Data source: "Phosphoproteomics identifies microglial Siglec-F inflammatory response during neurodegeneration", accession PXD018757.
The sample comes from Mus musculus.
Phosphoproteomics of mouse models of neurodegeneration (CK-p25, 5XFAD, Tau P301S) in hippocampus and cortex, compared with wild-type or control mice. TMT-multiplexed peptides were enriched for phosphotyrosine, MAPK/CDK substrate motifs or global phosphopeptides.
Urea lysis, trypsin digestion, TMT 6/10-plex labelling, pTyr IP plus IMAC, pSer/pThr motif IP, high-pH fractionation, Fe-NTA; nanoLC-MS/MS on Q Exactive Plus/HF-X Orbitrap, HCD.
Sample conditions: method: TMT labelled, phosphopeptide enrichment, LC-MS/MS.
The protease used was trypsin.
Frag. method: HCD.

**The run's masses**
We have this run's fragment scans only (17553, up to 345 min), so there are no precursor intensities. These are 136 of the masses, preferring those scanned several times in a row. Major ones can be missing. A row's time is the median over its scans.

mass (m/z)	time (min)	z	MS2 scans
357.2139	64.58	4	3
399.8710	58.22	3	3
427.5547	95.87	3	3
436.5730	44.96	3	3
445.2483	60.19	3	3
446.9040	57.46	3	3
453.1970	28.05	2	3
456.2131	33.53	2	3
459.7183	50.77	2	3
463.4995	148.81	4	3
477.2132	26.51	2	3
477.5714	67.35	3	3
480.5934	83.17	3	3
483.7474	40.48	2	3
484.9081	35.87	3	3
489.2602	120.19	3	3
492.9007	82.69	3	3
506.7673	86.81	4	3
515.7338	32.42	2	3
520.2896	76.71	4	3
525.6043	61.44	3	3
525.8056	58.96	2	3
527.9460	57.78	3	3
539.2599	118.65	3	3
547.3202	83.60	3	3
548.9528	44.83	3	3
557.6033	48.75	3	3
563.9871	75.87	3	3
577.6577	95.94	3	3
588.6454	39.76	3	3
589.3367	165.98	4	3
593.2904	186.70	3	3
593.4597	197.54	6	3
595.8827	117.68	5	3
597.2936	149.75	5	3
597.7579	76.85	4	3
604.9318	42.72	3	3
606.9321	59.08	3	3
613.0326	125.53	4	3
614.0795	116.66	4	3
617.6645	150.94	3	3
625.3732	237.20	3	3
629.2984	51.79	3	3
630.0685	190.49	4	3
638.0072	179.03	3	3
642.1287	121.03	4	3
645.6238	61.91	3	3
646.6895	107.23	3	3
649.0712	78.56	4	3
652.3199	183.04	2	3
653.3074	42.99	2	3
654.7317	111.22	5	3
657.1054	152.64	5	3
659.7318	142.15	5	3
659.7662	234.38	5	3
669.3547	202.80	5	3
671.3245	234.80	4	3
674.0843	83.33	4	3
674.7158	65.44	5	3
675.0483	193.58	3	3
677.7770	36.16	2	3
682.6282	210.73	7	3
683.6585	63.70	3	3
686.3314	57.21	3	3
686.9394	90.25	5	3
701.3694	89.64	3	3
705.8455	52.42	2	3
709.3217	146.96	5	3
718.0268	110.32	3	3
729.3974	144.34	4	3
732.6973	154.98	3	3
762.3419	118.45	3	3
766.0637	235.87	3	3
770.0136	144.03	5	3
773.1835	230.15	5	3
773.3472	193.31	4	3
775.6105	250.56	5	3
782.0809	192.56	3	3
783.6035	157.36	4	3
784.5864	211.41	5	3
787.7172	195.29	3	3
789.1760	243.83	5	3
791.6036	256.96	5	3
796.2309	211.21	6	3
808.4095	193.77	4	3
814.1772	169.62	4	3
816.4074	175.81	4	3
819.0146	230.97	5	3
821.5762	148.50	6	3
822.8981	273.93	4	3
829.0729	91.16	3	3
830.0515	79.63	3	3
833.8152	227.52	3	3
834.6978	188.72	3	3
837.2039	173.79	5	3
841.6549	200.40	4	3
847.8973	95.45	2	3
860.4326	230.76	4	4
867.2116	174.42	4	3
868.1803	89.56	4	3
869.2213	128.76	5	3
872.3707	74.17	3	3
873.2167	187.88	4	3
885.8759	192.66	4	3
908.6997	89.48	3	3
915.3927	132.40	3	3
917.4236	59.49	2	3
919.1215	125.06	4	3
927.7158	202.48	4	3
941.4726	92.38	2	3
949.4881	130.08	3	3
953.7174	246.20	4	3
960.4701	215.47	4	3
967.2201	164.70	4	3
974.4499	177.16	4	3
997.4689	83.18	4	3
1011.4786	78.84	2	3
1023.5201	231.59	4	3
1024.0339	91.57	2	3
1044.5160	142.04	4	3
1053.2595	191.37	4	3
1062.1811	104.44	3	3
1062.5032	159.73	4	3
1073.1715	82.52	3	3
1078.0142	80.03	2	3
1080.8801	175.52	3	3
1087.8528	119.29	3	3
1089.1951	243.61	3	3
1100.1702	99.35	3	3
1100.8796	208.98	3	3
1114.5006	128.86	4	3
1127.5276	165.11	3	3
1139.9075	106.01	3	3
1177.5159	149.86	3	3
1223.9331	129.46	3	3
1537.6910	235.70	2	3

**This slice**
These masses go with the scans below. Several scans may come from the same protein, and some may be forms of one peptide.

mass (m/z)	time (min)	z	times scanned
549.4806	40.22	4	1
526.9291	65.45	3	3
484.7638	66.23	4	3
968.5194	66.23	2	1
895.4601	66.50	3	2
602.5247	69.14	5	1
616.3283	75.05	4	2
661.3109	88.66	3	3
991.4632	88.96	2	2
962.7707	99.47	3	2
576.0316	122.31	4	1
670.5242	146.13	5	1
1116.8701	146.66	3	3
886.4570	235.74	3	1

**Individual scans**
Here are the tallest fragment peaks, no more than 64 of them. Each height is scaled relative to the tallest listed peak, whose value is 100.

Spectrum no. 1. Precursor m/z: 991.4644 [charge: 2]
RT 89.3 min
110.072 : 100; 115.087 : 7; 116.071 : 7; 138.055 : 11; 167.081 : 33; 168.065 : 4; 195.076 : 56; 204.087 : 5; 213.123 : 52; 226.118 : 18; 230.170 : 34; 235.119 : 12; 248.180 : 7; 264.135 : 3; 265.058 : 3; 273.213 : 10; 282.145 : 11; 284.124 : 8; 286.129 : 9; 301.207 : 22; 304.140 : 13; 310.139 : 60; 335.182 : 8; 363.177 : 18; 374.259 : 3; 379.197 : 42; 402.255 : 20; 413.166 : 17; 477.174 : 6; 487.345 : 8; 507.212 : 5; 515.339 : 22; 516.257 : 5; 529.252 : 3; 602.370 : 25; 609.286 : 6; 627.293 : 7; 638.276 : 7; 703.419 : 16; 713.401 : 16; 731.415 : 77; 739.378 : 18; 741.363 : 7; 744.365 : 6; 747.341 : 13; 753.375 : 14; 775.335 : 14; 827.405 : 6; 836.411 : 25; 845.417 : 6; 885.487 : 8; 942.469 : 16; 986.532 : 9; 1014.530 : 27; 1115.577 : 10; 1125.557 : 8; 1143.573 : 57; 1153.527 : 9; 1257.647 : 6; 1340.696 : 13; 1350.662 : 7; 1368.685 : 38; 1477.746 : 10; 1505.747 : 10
Peptide: [TMT6plex]-ATLSEPGEEPQHPS[Phospho]PP
Estimated confidence: 99%
Source protein: Protein phosphatase 1 regulatory subunit 1B (Ppp1r1b, Q60829)
Fragment matches: 110.072 immonium H, 116.071 y1, 213.123 y2, 226.118 internal PQ, 230.170 cleaved tag, 235.119 internal HP, 265.058 internal PS[Phospho], 273.213 a1, 282.145 y3-98, 284.124 internal EPG, 301.207 b1, 363.177 internal PQH, 374.259 a2, 379.197 y4-98, 402.255 b2, 413.166 internal EPGE, 477.174 y4, 487.345 a3, 515.339 b3, 516.257 y5-98, 602.370 b4, 638.276 internal PGEEPQ, 703.419 a5, 713.401 b5-18, 731.415 b5, 741.363 y7-98, 744.365 b12-18(2+), 753.375 b12(2+), 836.411 b14-98(2+), 885.487 b7, 942.469 precursor-98(2+), 986.532 a8, 1014.530 b8, 1115.577 a9, 1125.557 b9-18, 1143.573 b9, 1153.527 y11-98, 1340.696 a11, 1350.662 b11-18, 1368.685 b11, 1477.746 a12, 1505.747 b12

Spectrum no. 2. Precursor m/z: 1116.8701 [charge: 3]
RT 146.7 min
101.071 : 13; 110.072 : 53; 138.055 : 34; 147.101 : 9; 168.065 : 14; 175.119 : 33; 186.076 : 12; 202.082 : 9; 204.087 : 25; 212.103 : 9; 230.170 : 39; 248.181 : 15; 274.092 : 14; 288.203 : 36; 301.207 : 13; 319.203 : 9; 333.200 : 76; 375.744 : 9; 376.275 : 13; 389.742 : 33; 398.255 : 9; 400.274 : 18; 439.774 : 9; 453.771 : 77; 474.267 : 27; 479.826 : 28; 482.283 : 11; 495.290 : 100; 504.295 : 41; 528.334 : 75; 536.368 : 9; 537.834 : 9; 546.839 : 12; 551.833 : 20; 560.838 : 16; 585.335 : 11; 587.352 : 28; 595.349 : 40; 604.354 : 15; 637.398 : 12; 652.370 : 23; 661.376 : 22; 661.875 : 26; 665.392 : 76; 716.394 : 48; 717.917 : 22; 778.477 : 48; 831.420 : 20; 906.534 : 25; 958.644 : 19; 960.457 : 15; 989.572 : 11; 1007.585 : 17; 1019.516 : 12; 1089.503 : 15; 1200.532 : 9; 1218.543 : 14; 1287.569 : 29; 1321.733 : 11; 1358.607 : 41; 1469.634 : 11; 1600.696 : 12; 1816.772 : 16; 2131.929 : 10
Peptide: [TMT6plex]-AVQHLQTISNLSENQAS[Phospho]EEEDELGELR
Estimated confidence: 99%
Source protein: Protein phosphatase 1 regulatory subunit 1B (Ppp1r1b, Q60829)
Fragment matches: 101.071 immonium Q, 110.072 immonium H, 175.119 y1, 202.082 internal SN, 230.170 cleaved tag, 288.203 y2, 301.207 b1, 333.200 b4(2+), 389.742 b5(2+), 400.274 b2, 453.771 b6(2+), 474.267 y4, 495.290 b7-18(2+), 504.295 b7(2+), 528.334 b3, 551.833 b8-18(2+), 560.838 b8(2+), 587.352 y5, 595.349 b9-18(2+), 604.354 b9(2+), 637.398 a4, 652.370 b10-18(2+), 661.376 b10(2+), 661.875 b10(2+) isotope, 665.392 b4, 716.394 y6, 717.917 b11(2+), 778.477 b5, 831.420 y7, 906.534 b6, 960.457 y8, 989.572 b7-18, 1007.585 b7, 1089.503 y9, 1200.532 y10-18, 1218.543 y10, 1287.569 y11-98, 1321.733 b10, 1358.607 y12-98, 1600.696 y14-98, 1816.772 y16-98

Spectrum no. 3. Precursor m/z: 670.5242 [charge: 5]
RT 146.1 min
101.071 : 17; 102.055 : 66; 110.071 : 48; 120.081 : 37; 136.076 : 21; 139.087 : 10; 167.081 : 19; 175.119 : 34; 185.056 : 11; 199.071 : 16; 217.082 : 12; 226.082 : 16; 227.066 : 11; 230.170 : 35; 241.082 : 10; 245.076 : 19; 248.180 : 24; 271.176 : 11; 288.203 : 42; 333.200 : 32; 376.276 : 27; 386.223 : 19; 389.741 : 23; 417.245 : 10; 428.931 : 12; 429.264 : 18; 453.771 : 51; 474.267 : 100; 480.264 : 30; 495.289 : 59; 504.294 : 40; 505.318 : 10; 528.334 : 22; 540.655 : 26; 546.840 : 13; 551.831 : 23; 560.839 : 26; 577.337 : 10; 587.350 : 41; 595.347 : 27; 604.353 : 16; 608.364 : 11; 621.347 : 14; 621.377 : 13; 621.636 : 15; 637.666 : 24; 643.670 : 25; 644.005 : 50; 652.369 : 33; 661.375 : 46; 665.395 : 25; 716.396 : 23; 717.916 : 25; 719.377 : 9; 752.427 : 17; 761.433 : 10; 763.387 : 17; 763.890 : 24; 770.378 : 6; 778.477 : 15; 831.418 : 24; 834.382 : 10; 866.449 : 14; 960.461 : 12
The same neutral mass as scan 2, at another charge. Shared peaks include scan 2's b11(2+), y1, y2, y4, y5, y6, y7 and y8.
Peptide: [TMT6plex]-AVQHLQTISNLSENQAS[Phospho]EEEDELGELR
Estimated confidence: 75%
Other possibilities: [TMT6plex]-AVQHLQTISNLS[Phospho]ENQASEEEDELGELR (20%)
Positional isomers that this scan does not fully resolve.
Source protein: Protein phosphatase 1 regulatory subunit 1B (Ppp1r1b, Q60829)
Fragment matches for the first candidate: 101.071 immonium Q, 102.055 immonium E, 110.071 immonium H, 175.119 y1, 199.071 internal SE-18, 217.082 internal SE, 227.066 internal ED-18, 230.170 cleaved tag, 245.076 internal ED, 271.176 y2-17, 288.203 y2, 333.200 b4(2+), 389.741 b5(2+), 417.245 y3, 453.771 b6(2+), 474.267 y4, 495.289 b7-18(2+), 504.294 b7(2+), 528.334 b3, 551.831 b8-18(2+), 560.839 b8(2+), 587.350 y5, 595.347 b9-18(2+), 604.353 b9(2+), 652.369 b10-18(2+), 661.375 b10(2+), 665.395 b4, 716.396 y6, 717.916 b11(2+), 752.427 b12-18(2+), 761.433 b12(2+), 778.477 b5, 831.418 y7, 960.461 y8

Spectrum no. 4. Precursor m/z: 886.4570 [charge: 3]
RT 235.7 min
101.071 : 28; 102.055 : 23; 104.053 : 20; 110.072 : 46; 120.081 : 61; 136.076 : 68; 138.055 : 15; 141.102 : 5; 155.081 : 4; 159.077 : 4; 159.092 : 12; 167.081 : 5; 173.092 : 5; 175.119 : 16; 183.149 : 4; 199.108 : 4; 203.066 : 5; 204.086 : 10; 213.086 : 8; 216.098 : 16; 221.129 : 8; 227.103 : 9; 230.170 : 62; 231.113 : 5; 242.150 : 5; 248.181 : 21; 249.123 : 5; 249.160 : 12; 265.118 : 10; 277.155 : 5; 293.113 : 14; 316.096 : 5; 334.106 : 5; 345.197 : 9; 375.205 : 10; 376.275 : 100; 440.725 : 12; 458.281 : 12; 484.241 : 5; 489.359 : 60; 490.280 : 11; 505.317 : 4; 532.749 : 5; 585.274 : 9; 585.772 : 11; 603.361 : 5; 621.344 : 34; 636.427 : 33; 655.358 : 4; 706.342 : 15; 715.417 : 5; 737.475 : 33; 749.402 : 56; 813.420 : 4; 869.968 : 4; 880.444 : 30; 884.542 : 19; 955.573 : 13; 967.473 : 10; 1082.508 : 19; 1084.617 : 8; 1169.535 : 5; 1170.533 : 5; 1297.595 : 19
Peptide: [TMT6plex]-DLYQMSDSQLYEAFTFLK[TMT6plex]
Estimated confidence: 99%
Source protein: Dihydropyrimidinase-related protein 1 (Crmp1, P97427)
Fragment matches: 101.071 immonium Q, 102.055 immonium E, 104.053 immonium M, 120.081 immonium F, 136.076 immonium Y, 203.066 internal SD, 216.098 internal SQ, 221.129 internal FT-28, 230.170 cleaved tag, 231.113 internal FT-18, 242.150 internal QL, 249.123 internal FT, 249.160 internal LY-28, 265.118 internal YE-28, 277.155 internal LY, 293.113 internal YE, 316.096 internal MSD-18, 334.106 internal MSD, 345.197 b1, 376.275 y1, 458.281 b2, 489.359 y2, 621.344 b3, 636.427 y3, 737.475 y4, 749.402 b4, 880.444 b5, 884.542 y5, 955.573 y6, 967.473 b6, 1082.508 b7, 1084.617 y7, 1169.535 b8, 1170.533 b8 isotope, 1297.595 b9

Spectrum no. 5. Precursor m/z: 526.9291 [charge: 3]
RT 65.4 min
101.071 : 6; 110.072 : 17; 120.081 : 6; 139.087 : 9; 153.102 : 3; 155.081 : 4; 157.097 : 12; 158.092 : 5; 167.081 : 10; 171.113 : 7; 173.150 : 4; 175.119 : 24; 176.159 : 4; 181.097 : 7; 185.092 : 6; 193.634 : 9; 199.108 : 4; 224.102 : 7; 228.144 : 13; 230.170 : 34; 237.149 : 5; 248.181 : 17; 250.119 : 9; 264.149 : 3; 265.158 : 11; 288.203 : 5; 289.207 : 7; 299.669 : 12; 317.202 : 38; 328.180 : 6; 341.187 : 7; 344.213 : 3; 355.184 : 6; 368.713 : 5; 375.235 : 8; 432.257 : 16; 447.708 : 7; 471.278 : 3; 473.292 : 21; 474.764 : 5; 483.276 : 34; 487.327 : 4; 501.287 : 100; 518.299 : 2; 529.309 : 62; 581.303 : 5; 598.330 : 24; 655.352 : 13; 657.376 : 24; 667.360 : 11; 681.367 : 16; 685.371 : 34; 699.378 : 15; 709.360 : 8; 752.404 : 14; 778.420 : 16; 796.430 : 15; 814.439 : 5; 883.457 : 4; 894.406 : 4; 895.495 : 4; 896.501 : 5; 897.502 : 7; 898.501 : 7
Peptide: [TMT6plex]-SPSPSPTS[Phospho]PGSLR
Estimated confidence: 90%
Other possibilities: [TMT6plex]-SPSPSPT[Phospho]SPGSLR (10%)
Positional isomers that this scan does not fully resolve.
Source protein: Serine/threonine-protein kinase DCLK1 (Dclk1, Q9JLM8)
Fragment matches for the first candidate: 155.081 internal PG, 157.097 internal PS-28, 158.092 y1-17, 167.081 internal PS-18, 171.113 internal PT-28, 175.119 y1, 181.097 internal PT-18, 185.092 internal PS, 199.108 internal PT, 230.170 cleaved tag, 265.158 y5(2+), 288.203 y2, 289.207 a1, 299.669 y6-98(2+), 317.202 b1, 375.235 y3, 432.257 y4, 447.708 y8(2+), 473.292 a3, 483.276 b3-18, 501.287 b3, 529.309 y5, 657.376 a5, 667.360 b5-18, 685.371 b5, 699.378 y7-98, 796.430 y8-98, 894.406 y8

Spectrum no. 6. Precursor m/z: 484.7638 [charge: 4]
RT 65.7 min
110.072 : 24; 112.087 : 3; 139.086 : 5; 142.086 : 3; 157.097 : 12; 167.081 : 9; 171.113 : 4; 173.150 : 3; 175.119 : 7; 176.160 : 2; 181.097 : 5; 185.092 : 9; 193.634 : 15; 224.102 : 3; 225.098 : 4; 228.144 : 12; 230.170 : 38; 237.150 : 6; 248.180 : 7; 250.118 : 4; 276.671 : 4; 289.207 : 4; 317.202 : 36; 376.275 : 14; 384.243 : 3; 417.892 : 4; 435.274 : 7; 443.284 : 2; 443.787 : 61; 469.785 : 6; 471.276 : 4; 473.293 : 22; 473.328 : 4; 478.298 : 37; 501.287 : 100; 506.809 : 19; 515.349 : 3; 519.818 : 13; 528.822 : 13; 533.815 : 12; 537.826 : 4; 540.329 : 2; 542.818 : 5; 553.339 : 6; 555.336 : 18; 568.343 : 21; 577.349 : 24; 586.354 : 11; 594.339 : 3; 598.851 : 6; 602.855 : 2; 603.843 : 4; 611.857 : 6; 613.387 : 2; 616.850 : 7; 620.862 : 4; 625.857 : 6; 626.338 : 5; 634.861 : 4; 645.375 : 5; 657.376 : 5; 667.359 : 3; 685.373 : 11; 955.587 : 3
Relative to scan 5, the neutral mass is about 357.26 Da heavier. Recurring here: scan 5's b1, b3 and b5. Shifted by that mass, divided by the ion's charge: scan 5's y5(2+) to 443.787 (y6(2+) here), y8(2+) to 626.338 (y9(2+) here).
Peptide: [TMT6plex]-SPSPSPTS[Phospho]PGSLRK[TMT6plex]
Estimated confidence: 98%
Source protein: Serine/threonine-protein kinase DCLK1 (Dclk1, Q9JLM8)
Fragment matches: 112.087 immonium R-17, 157.097 internal PS-28, 167.081 internal PS-18, 185.092 internal PS, 230.170 cleaved tag, 289.207 a1, 317.202 b1, 376.275 y1, 417.892 y9(3+), 435.274 y6-17(2+), 443.787 y6(2+), 473.293 a3, 478.298 y7-98(2+), 501.287 b3, 515.349 y2-17, 528.822 y8-98(2+), 577.349 y9-98(2+), 620.862 y10-98(2+), 626.338 y9(2+), 657.376 a5, 667.359 b5-18, 685.373 b5, 955.587 y7-98

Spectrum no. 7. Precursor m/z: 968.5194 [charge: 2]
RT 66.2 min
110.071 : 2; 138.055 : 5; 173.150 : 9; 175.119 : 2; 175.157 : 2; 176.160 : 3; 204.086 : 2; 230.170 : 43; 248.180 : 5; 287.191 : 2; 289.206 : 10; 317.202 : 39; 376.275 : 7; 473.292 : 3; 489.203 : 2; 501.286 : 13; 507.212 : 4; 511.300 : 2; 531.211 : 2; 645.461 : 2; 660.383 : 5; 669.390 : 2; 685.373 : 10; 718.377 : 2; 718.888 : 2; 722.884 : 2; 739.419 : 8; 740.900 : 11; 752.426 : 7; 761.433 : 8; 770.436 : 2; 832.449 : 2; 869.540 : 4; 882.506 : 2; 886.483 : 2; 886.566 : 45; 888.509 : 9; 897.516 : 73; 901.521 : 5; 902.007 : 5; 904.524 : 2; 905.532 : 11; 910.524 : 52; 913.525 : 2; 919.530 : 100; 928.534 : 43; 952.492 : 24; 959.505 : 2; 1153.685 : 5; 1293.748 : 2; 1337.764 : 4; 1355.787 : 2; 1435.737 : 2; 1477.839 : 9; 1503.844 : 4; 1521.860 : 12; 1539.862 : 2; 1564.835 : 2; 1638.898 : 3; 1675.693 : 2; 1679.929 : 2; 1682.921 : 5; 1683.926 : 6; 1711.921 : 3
Same neutral mass as scan 6, at another charge. The peaks in common include scan 6's b1, b3, b5 and y1.
Peptide: [TMT6plex]-SPSPSPTS[Phospho]PGSLRK[TMT6plex]
Estimated confidence: 80%
Other possibilities: [TMT6plex]-SPSPSPT[Phospho]SPGSLRK[TMT6plex] (5%)
Positional isomers that this scan does not fully resolve.
Source protein: Serine/threonine-protein kinase DCLK1 (Dclk1, Q9JLM8)
Fragment matches for the first candidate: 230.170 cleaved tag, 289.206 a1, 317.202 b1, 376.275 y1, 473.292 a3, 501.286 b3, 511.300 internal PGSLR, 645.461 y3, 669.390 y11-98(2+), 685.373 b5, 718.377 y11(2+), 761.433 y13-98(2+), 869.540 y6-17, 886.566 y6, 919.530 precursor-98(2+), 952.492 b8-98, 959.505 precursor-18(2+), 1153.685 y9-98, 1337.764 y11-98, 1435.737 y11, 1521.860 y13-98

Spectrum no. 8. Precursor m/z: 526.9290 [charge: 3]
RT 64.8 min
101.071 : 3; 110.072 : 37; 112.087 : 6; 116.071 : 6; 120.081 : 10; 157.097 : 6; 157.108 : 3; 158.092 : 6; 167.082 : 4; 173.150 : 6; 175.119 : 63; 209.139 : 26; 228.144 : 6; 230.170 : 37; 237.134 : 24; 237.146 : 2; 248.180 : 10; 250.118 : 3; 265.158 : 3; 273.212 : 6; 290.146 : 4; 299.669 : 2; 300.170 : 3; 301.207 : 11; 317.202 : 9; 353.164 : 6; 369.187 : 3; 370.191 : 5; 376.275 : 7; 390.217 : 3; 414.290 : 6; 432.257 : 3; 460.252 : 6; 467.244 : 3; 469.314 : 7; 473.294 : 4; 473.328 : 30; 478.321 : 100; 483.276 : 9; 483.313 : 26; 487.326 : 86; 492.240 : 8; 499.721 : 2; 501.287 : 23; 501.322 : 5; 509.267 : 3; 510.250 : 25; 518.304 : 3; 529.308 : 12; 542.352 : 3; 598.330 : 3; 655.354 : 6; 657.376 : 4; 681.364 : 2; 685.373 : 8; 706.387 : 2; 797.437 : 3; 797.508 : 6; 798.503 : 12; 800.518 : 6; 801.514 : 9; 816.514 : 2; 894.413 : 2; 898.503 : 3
Same precursor as scan 5. Recurring here: scan 5's b1, b3, b5, y1, y4, y5, y5(2+) and y8.
Peptide: [TMT6plex]-SPSPSPTS[Phospho]PGSLR
Estimated confidence: 85%
Other possibilities: [TMT6plex]-SPSPSPT[Phospho]SPGSLR (10%)
Positional isomers that this scan does not fully resolve.
Source protein: Serine/threonine-protein kinase DCLK1 (Dclk1, Q9JLM8)
Fragment matches for the first candidate: 112.087 immonium R-17, 157.108 y1-18, 158.092 y1-17, 175.119 y1, 230.170 cleaved tag, 265.158 y5(2+), 299.669 y6-98(2+), 317.202 b1, 432.257 y4, 473.294 a3, 483.276 b3-18, 501.287 b3, 529.308 y5, 657.376 a5, 685.373 b5, 894.413 y8

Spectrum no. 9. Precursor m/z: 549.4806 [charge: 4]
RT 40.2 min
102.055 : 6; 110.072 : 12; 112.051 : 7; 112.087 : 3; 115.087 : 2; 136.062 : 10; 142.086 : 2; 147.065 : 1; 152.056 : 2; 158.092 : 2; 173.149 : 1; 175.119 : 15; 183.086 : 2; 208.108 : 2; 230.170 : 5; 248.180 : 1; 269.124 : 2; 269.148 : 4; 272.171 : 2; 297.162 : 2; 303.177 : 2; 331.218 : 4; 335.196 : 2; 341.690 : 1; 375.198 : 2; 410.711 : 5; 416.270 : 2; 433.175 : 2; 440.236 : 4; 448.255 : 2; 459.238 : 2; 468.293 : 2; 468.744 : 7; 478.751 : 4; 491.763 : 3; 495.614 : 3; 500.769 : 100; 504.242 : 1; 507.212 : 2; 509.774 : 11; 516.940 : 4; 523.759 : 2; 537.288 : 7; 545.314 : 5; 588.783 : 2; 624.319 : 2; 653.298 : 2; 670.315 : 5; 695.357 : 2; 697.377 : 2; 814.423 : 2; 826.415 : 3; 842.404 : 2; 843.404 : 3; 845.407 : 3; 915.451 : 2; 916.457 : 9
Peptide: [TMT6plex]-VSEHS[Phospho]S[Phospho]PEEEASPHQR
Estimated confidence: 98%
Source protein: Protein phosphatase 1 regulatory subunit 1B (Ppp1r1b, Q60829)
Fragment matches: 102.055 immonium E, 110.072 immonium H, 112.087 immonium R-17, 158.092 y1-17, 175.119 y1, 230.170 cleaved tag, 269.148 y4(2+), 303.177 y2, 341.690 b4(2+), 416.270 b2, 440.236 y3, 537.288 y4, 545.314 b3, 624.319 y5, 695.357 y6

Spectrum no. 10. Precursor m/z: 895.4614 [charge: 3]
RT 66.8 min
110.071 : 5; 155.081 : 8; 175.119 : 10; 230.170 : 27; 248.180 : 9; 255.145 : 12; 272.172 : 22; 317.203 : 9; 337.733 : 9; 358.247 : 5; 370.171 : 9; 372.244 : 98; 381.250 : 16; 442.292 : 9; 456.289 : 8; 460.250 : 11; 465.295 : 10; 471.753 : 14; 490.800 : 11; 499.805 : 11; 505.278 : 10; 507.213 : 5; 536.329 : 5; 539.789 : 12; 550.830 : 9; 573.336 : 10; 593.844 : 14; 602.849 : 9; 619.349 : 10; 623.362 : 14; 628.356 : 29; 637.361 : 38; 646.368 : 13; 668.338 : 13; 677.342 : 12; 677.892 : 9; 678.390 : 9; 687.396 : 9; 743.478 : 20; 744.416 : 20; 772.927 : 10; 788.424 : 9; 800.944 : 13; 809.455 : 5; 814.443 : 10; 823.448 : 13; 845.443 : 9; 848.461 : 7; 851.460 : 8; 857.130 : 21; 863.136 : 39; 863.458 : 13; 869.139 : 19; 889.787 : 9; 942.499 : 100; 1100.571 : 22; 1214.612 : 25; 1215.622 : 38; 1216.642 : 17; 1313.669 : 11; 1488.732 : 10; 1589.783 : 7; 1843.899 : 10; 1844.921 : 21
Peptide: [TMT6plex]-SK[TMT6plex]S[Phospho]PASTSSVNGTPGSQLSTPR
Estimated confidence: 98%
Source protein: Serine/threonine-protein kinase DCLK1 (Dclk1, Q9JLM8)
Fragment matches: 155.081 internal PG, 175.119 y1, 230.170 cleaved tag, 255.145 y2-17, 272.172 y2, 317.203 b1, 337.733 b2(2+), 370.171 internal NGTP, 372.244 b3-98(2+), 456.289 b5-98(2+), 460.250 y4, 471.753 y9(2+), 499.805 b6-98(2+), 505.278 b5(2+), 539.789 b6-18(2+), 573.336 y5, 593.844 b8-98(2+), 637.361 b9-98(2+), 677.342 b9-18(2+), 743.478 b3-98, 788.424 y7, 823.448 b3-18, 845.443 y8, 889.787 precursor-17(3+), 942.499 y9, 1100.571 y11, 1214.612 y12, 1313.669 y13, 1843.899 y19

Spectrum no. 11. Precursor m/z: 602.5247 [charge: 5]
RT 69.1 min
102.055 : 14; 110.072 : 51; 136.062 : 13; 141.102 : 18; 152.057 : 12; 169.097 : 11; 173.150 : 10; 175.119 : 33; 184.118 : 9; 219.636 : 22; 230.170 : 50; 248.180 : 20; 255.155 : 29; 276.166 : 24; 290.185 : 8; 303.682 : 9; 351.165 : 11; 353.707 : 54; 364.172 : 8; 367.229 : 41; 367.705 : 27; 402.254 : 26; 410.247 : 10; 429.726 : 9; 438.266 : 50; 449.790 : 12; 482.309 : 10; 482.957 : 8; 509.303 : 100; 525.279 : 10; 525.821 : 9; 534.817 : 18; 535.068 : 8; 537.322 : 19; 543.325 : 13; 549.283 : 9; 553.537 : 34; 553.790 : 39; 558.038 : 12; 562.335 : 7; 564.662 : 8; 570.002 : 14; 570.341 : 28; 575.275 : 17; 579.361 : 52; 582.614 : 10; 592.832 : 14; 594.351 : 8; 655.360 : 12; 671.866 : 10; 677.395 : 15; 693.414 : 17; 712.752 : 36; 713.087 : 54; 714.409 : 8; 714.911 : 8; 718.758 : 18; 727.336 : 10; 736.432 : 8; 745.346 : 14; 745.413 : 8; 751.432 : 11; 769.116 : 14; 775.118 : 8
Peptide: [TMT6plex]-HAAPAPS[Phospho]AK[TMT6plex]SS[Phospho]PSK[TMT6plex]HQPPPIR
Estimated confidence: 40%
Other possibilities: [TMT6plex]-HAAPAPSAK[TMT6plex]S[Phospho]S[Phospho]PSK[TMT6plex]HQPPPIR (30%); [TMT6plex]-HAAPAPS[Phospho]AK[TMT6plex]S[Phospho]SPSK[TMT6plex]HQPPPIR (15%); none of these (15%)
Positional isomers that this scan does not fully resolve.
Source protein: Dihydropyrimidinase-related protein 1 (Crmp1, P97427)
Fragment matches for the first candidate: 110.072 immonium H, 175.119 y1, 184.118 b1(2+), 219.636 b2(2+), 230.170 cleaved tag, 255.155 b3(2+), 290.185 y5(2+), 303.682 b4(2+), 367.229 b1, 438.266 b2, 482.309 y4, 509.303 b3, 562.335 y5-17, 579.361 y5, 677.395 b5, 693.414 y10(2+)

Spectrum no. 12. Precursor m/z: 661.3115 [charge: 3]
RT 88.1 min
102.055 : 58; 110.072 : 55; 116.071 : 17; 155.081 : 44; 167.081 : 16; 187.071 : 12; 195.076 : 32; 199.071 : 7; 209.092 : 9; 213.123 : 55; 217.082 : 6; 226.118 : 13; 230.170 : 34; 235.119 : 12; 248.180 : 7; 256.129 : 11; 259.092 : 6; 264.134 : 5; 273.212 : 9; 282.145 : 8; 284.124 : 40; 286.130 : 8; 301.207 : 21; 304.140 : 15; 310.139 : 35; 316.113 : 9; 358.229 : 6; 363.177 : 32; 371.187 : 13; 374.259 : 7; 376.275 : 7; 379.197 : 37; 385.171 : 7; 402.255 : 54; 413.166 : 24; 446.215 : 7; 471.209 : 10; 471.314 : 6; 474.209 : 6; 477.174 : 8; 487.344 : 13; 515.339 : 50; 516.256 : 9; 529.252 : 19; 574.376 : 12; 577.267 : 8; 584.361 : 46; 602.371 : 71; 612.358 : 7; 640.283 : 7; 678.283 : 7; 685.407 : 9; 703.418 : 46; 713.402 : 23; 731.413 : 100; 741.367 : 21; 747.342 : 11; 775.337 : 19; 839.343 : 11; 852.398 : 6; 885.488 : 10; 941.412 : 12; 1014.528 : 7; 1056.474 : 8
The same neutral mass as scan 1, at another charge. Shared peaks include scan 1's b3, b4, b5, b7, b8, y1, y2 and y4.
Peptide: [TMT6plex]-ATLSEPGEEPQHPS[Phospho]PP
Estimated confidence: 99%
Source protein: Protein phosphatase 1 regulatory subunit 1B (Ppp1r1b, Q60829)
Fragment matches: 102.055 immonium E, 110.072 immonium H, 116.071 y1, 155.081 internal PG, 187.071 internal GE, 199.071 internal SE-18, 213.123 y2, 217.082 internal SE, 226.118 internal PQ, 230.170 cleaved tag, 235.119 internal HP, 259.092 internal EE, 273.212 a1, 282.145 y3-98, 284.124 internal EPG, 301.207 b1, 316.113 internal GEE, 363.177 internal PQH, 371.187 y7-98(2+), 374.259 a2, 379.197 y4-98, 402.255 b2, 413.166 internal EPGE, 477.174 y4, 487.344 a3, 515.339 b3, 516.256 y5-98, 574.376 a4, 577.267 y11-98(2+), 584.361 b4-18, 602.371 b4, 703.418 a5, 713.402 b5-18, 731.413 b5, 741.367 y7-98, 839.343 y7, 885.488 b7, 1014.528 b8, 1056.474 y10-98

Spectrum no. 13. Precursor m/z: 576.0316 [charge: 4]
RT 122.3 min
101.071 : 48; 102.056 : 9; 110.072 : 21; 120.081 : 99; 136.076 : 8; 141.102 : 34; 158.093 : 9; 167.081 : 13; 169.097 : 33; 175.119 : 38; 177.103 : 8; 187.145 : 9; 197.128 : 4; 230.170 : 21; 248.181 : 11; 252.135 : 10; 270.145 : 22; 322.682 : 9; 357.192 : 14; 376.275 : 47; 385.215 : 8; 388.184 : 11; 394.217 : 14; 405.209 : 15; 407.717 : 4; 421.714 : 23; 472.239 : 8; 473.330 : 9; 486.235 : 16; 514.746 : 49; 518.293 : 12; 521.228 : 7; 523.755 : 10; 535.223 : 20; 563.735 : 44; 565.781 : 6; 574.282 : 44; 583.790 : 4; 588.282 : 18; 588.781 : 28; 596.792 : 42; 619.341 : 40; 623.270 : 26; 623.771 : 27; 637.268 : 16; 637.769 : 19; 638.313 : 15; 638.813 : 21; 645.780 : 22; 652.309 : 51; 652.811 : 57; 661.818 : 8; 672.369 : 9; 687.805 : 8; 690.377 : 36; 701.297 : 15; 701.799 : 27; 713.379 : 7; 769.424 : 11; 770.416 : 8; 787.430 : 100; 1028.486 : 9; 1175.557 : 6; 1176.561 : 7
Peptide: [TMT6plex]-REES[Phospho]EEGFQIPATITER
Estimated confidence: 99%
Source protein: Serine/threonine-protein kinase DCLK1 (Dclk1, Q9JLM8)
Fragment matches: 101.071 immonium Q, 102.056 immonium E, 120.081 immonium F, 141.102 internal PA-28, 158.093 y1-17, 169.097 internal PA, 175.119 y1, 230.170 cleaved tag, 252.135 internal PAT-18, 270.145 internal PAT, 322.682 b3(2+), 357.192 b4-98(2+), 385.215 y7-18(2+), 388.184 y3-17, 394.217 y7(2+), 405.209 y3, 421.714 b5-98(2+), 486.235 b6-98(2+), 514.746 b7-98(2+), 518.293 y4, 535.223 b6(2+), 563.735 b7(2+), 588.282 b8-98(2+), 619.341 y5, 637.268 b8(2+), 637.769 b8(2+) isotope, 652.309 b9-98(2+), 652.811 b9-98(2+) isotope, 672.369 y6-18, 690.377 y6, 701.297 b9(2+), 713.379 b4-98, 769.424 y7-18, 787.430 y7, 1028.486 b7-98, 1175.557 b8-98, 1176.561 b8-98 isotope

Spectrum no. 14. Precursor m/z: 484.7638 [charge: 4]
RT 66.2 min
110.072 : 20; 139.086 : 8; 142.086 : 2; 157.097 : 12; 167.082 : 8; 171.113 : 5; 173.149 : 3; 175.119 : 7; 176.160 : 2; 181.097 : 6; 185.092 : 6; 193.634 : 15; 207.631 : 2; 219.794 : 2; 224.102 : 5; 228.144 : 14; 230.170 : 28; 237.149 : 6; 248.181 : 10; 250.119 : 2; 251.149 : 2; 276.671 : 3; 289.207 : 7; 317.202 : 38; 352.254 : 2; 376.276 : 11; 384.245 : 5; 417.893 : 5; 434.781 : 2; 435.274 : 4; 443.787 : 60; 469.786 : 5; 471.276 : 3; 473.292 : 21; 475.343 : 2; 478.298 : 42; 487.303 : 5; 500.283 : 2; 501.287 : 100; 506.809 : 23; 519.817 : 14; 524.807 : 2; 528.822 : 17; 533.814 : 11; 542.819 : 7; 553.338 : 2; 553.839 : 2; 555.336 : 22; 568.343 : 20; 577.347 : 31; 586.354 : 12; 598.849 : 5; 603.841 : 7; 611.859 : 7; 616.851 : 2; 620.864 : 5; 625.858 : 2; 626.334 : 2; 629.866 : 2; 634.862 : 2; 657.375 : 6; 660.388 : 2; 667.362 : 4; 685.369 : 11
The same precursor as scan 6. Shared peaks include that scan's b1, b3, b5, y1, y6(2+), y9(2+) and y9(3+).
Peptide: [TMT6plex]-SPSPSPTS[Phospho]PGSLRK[TMT6plex]
Estimated confidence: 85%
Other possibilities: [TMT6plex]-SPSPSPT[Phospho]SPGSLRK[TMT6plex] (10%)
Positional isomers that this scan does not fully resolve.
Source protein: Serine/threonine-protein kinase DCLK1 (Dclk1, Q9JLM8)
Fragment matches for the first candidate: 157.097 internal PS-28, 167.082 internal PS-18, 185.092 internal PS, 230.170 cleaved tag, 289.207 a1, 317.202 b1, 376.276 y1, 417.893 y9(3+), 434.781 y6-18(2+), 435.274 y6-17(2+), 443.787 y6(2+), 473.292 a3, 478.298 y7-98(2+), 501.287 b3, 528.822 y8-98(2+), 577.347 y9-98(2+), 620.864 y10-98(2+), 626.334 y9(2+), 657.375 a5, 667.362 b5-18, 685.369 b5

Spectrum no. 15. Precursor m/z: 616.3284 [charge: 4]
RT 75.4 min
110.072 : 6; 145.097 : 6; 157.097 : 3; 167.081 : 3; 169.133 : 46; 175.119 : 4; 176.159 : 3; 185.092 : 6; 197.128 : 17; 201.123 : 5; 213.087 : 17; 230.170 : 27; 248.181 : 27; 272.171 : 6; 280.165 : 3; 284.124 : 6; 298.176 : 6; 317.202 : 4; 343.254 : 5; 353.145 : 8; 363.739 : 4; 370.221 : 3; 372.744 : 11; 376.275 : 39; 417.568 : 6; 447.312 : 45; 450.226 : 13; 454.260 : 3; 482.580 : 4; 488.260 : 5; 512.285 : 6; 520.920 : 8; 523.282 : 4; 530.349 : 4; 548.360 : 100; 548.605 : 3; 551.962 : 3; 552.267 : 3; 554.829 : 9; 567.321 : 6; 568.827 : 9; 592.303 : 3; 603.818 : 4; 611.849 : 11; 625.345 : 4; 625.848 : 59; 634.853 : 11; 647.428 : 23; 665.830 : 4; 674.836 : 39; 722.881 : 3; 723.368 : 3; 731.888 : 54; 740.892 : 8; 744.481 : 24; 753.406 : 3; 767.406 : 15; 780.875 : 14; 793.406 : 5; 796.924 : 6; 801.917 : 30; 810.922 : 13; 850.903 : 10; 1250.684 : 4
Peptide: [TMT6plex]-SK[TMT6plex]FM[Oxidation]PAAQDT[Phospho]DSK[TMT6plex]PR
Estimated confidence: 35%
Other possibilities: [TMT6plex]-SK[TMT6plex]FM[Oxidation]PAAQDTDS[Phospho]K[TMT6plex]PR (15%); none of these (50%)
Positional isomers that this scan does not fully resolve.
Source protein: FYN-binding protein 1 (Fyb1, O35601), if the peptide is right
Fragment matches for the first candidate: 175.119 y1, 230.170 cleaved tag, 272.171 y2, 317.202 b1, 568.827 b6(2+), 767.406 b10-98(2+)

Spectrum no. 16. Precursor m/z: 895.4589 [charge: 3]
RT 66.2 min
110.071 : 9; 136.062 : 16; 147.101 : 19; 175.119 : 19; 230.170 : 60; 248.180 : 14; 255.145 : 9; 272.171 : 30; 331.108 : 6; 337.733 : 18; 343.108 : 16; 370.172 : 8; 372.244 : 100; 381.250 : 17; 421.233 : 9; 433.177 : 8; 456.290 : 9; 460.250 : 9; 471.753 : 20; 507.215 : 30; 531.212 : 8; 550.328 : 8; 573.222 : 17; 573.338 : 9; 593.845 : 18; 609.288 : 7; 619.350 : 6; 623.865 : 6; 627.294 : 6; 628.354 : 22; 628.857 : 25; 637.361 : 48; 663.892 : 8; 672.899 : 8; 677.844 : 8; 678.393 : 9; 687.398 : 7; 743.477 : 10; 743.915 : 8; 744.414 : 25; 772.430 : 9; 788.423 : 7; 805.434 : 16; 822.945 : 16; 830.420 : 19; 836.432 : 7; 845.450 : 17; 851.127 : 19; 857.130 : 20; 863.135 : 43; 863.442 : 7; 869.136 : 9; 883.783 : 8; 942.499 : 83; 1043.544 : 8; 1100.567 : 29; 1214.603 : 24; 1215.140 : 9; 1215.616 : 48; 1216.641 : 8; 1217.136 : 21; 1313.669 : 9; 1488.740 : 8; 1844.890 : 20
The same precursor as scan 10. The peaks in common include that scan's y5, y7, y8, y9, y9(2+), y11, y12 and y13.
Peptide: [TMT6plex]-SK[TMT6plex]S[Phospho]PASTSSVNGTPGSQLSTPR
Estimated confidence: 95%
Source protein: Serine/threonine-protein kinase DCLK1 (Dclk1, Q9JLM8)
Fragment matches: 175.119 y1, 230.170 cleaved tag, 255.145 y2-17, 272.171 y2, 337.733 b2(2+), 370.172 internal NGTP, 372.244 b3-98(2+), 421.233 b3(2+), 456.290 b5-98(2+), 460.250 y4, 471.753 y9(2+), 550.328 b7-98(2+), 573.338 y5, 593.845 b8-98(2+), 637.361 b9-98(2+), 743.477 b3-98, 743.915 b11-98(2+), 772.430 b12-98(2+), 788.423 y7, 822.945 b13-98(2+), 845.450 y8, 942.499 y9, 1043.544 y10, 1100.567 y11, 1214.603 y12, 1313.669 y13

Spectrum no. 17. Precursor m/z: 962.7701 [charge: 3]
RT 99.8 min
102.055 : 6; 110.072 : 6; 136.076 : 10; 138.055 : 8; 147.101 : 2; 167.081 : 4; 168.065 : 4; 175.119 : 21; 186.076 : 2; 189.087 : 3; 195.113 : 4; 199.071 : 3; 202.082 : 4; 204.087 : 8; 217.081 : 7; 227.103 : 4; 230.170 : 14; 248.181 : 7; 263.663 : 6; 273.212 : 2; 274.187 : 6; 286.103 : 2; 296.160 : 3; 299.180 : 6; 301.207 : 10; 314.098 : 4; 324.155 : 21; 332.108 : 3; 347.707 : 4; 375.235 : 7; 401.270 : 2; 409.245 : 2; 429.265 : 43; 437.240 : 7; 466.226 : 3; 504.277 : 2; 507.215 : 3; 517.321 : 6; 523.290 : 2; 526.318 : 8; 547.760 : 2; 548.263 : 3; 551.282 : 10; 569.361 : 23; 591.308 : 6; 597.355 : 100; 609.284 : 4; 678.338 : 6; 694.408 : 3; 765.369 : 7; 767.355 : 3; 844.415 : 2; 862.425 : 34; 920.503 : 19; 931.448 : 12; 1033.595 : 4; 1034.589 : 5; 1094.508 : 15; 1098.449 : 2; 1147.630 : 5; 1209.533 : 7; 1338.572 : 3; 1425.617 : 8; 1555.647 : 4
Peptide: [TMT6plex]-AQPAPPELNSESEDYS[Phospho]PSSSETVR
Estimated confidence: 99%
Source protein: Serine/threonine-protein kinase DCLK1 (Dclk1, Q9JLM8)
Fragment matches: 102.055 immonium E, 136.076 immonium Y, 175.119 y1, 189.087 internal SE-28, 195.113 internal PP, 199.071 internal SE-18, 202.082 internal NS, 217.081 internal SE, 227.103 internal PE, 230.170 cleaved tag, 273.212 a1, 274.187 y2, 296.160 y5(2+), 301.207 b1, 314.098 internal SED-18, 324.155 internal PPE, 332.108 internal SED, 375.235 y3, 401.270 a2, 429.265 b2, 437.240 internal PPEL, 466.226 y9-98(2+), 504.277 y4, 526.318 b3, 547.760 y10-98(2+), 548.263 y10-98(2+) isotope, 551.282 internal PPELN, 569.361 a4, 591.308 y5, 597.355 b4, 678.338 y6, 694.408 b5, 765.369 y7, 844.415 y8-18, 862.425 y8, 920.503 b7, 931.448 y9-98, 1033.595 b8, 1034.589 b8 isotope, 1094.508 y10-98, 1147.630 b9, 1209.533 y11-98, 1338.572 y12-98, 1425.617 y13-98

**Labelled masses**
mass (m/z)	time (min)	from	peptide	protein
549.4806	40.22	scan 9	[TMT6plex]-VSEHS[Phospho]S[Phospho]PEEEASPHQR	Ppp1r1b
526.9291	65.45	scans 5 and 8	[TMT6plex]-SPSPSPTS[Phospho]PGSLR (site uncertain)	Dclk1
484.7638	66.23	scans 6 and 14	[TMT6plex]-SPSPSPTS[Phospho]PGSLRK[TMT6plex]	Dclk1
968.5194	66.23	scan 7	[TMT6plex]-SPSPSPTS[Phospho]PGSLRK[TMT6plex] (site uncertain)	Dclk1
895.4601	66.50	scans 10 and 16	[TMT6plex]-SK[TMT6plex]S[Phospho]PASTSSVNGTPGSQLSTPR	Dclk1
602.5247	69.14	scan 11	[TMT6plex]-HAAPAPS[Phospho]AK[TMT6plex]SS[Phospho]PSK[TMT6plex]HQPPPIR (site uncertain)	Crmp1
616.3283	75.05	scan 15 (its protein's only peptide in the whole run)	[TMT6plex]-SK[TMT6plex]FM[Oxidation]PAAQDT[Phospho]DSK[TMT6plex]PR (only a guess)	Fyb1, if the peptide is right (rests on one peptide)
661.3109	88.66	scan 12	[TMT6plex]-ATLSEPGEEPQHPS[Phospho]PP	Ppp1r1b
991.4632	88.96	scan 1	[TMT6plex]-ATLSEPGEEPQHPS[Phospho]PP	Ppp1r1b
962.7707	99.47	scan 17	[TMT6plex]-AQPAPPELNSESEDYS[Phospho]PSSSETVR	Dclk1
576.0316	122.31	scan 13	[TMT6plex]-REES[Phospho]EEGFQIPATITER	Dclk1
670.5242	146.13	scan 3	[TMT6plex]-AVQHLQTISNLSENQAS[Phospho]EEEDELGELR (site uncertain)	Ppp1r1b
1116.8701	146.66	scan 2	[TMT6plex]-AVQHLQTISNLSENQAS[Phospho]EEEDELGELR	Ppp1r1b
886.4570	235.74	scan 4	[TMT6plex]-DLYQMSDSQLYEAFTFLK[TMT6plex]	Crmp1

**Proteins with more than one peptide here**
- Scans 1, 2, 3, 9 and 12: 3 peptides of Protein phosphatase 1 regulatory subunit 1B (Ppp1r1b, Q60829). These scans cover residues 41-56, 81-107 and 179-194 of its 194 residues.
- Scans 4 and 11: 2 peptides of Dihydropyrimidinase-related protein 1 (Crmp1, P97427). These scans cover residues 172-189 and 512-532 of its 572 residues.
- Scans 5, 6, 7, 8, 10, 13, 14, 16 and 17: 5 peptides of Serine/threonine-protein kinase DCLK1 (Dclk1, Q9JLM8). These scans cover residues 305-326, 330-343, 389-405 and 727-750 of its 756 residues.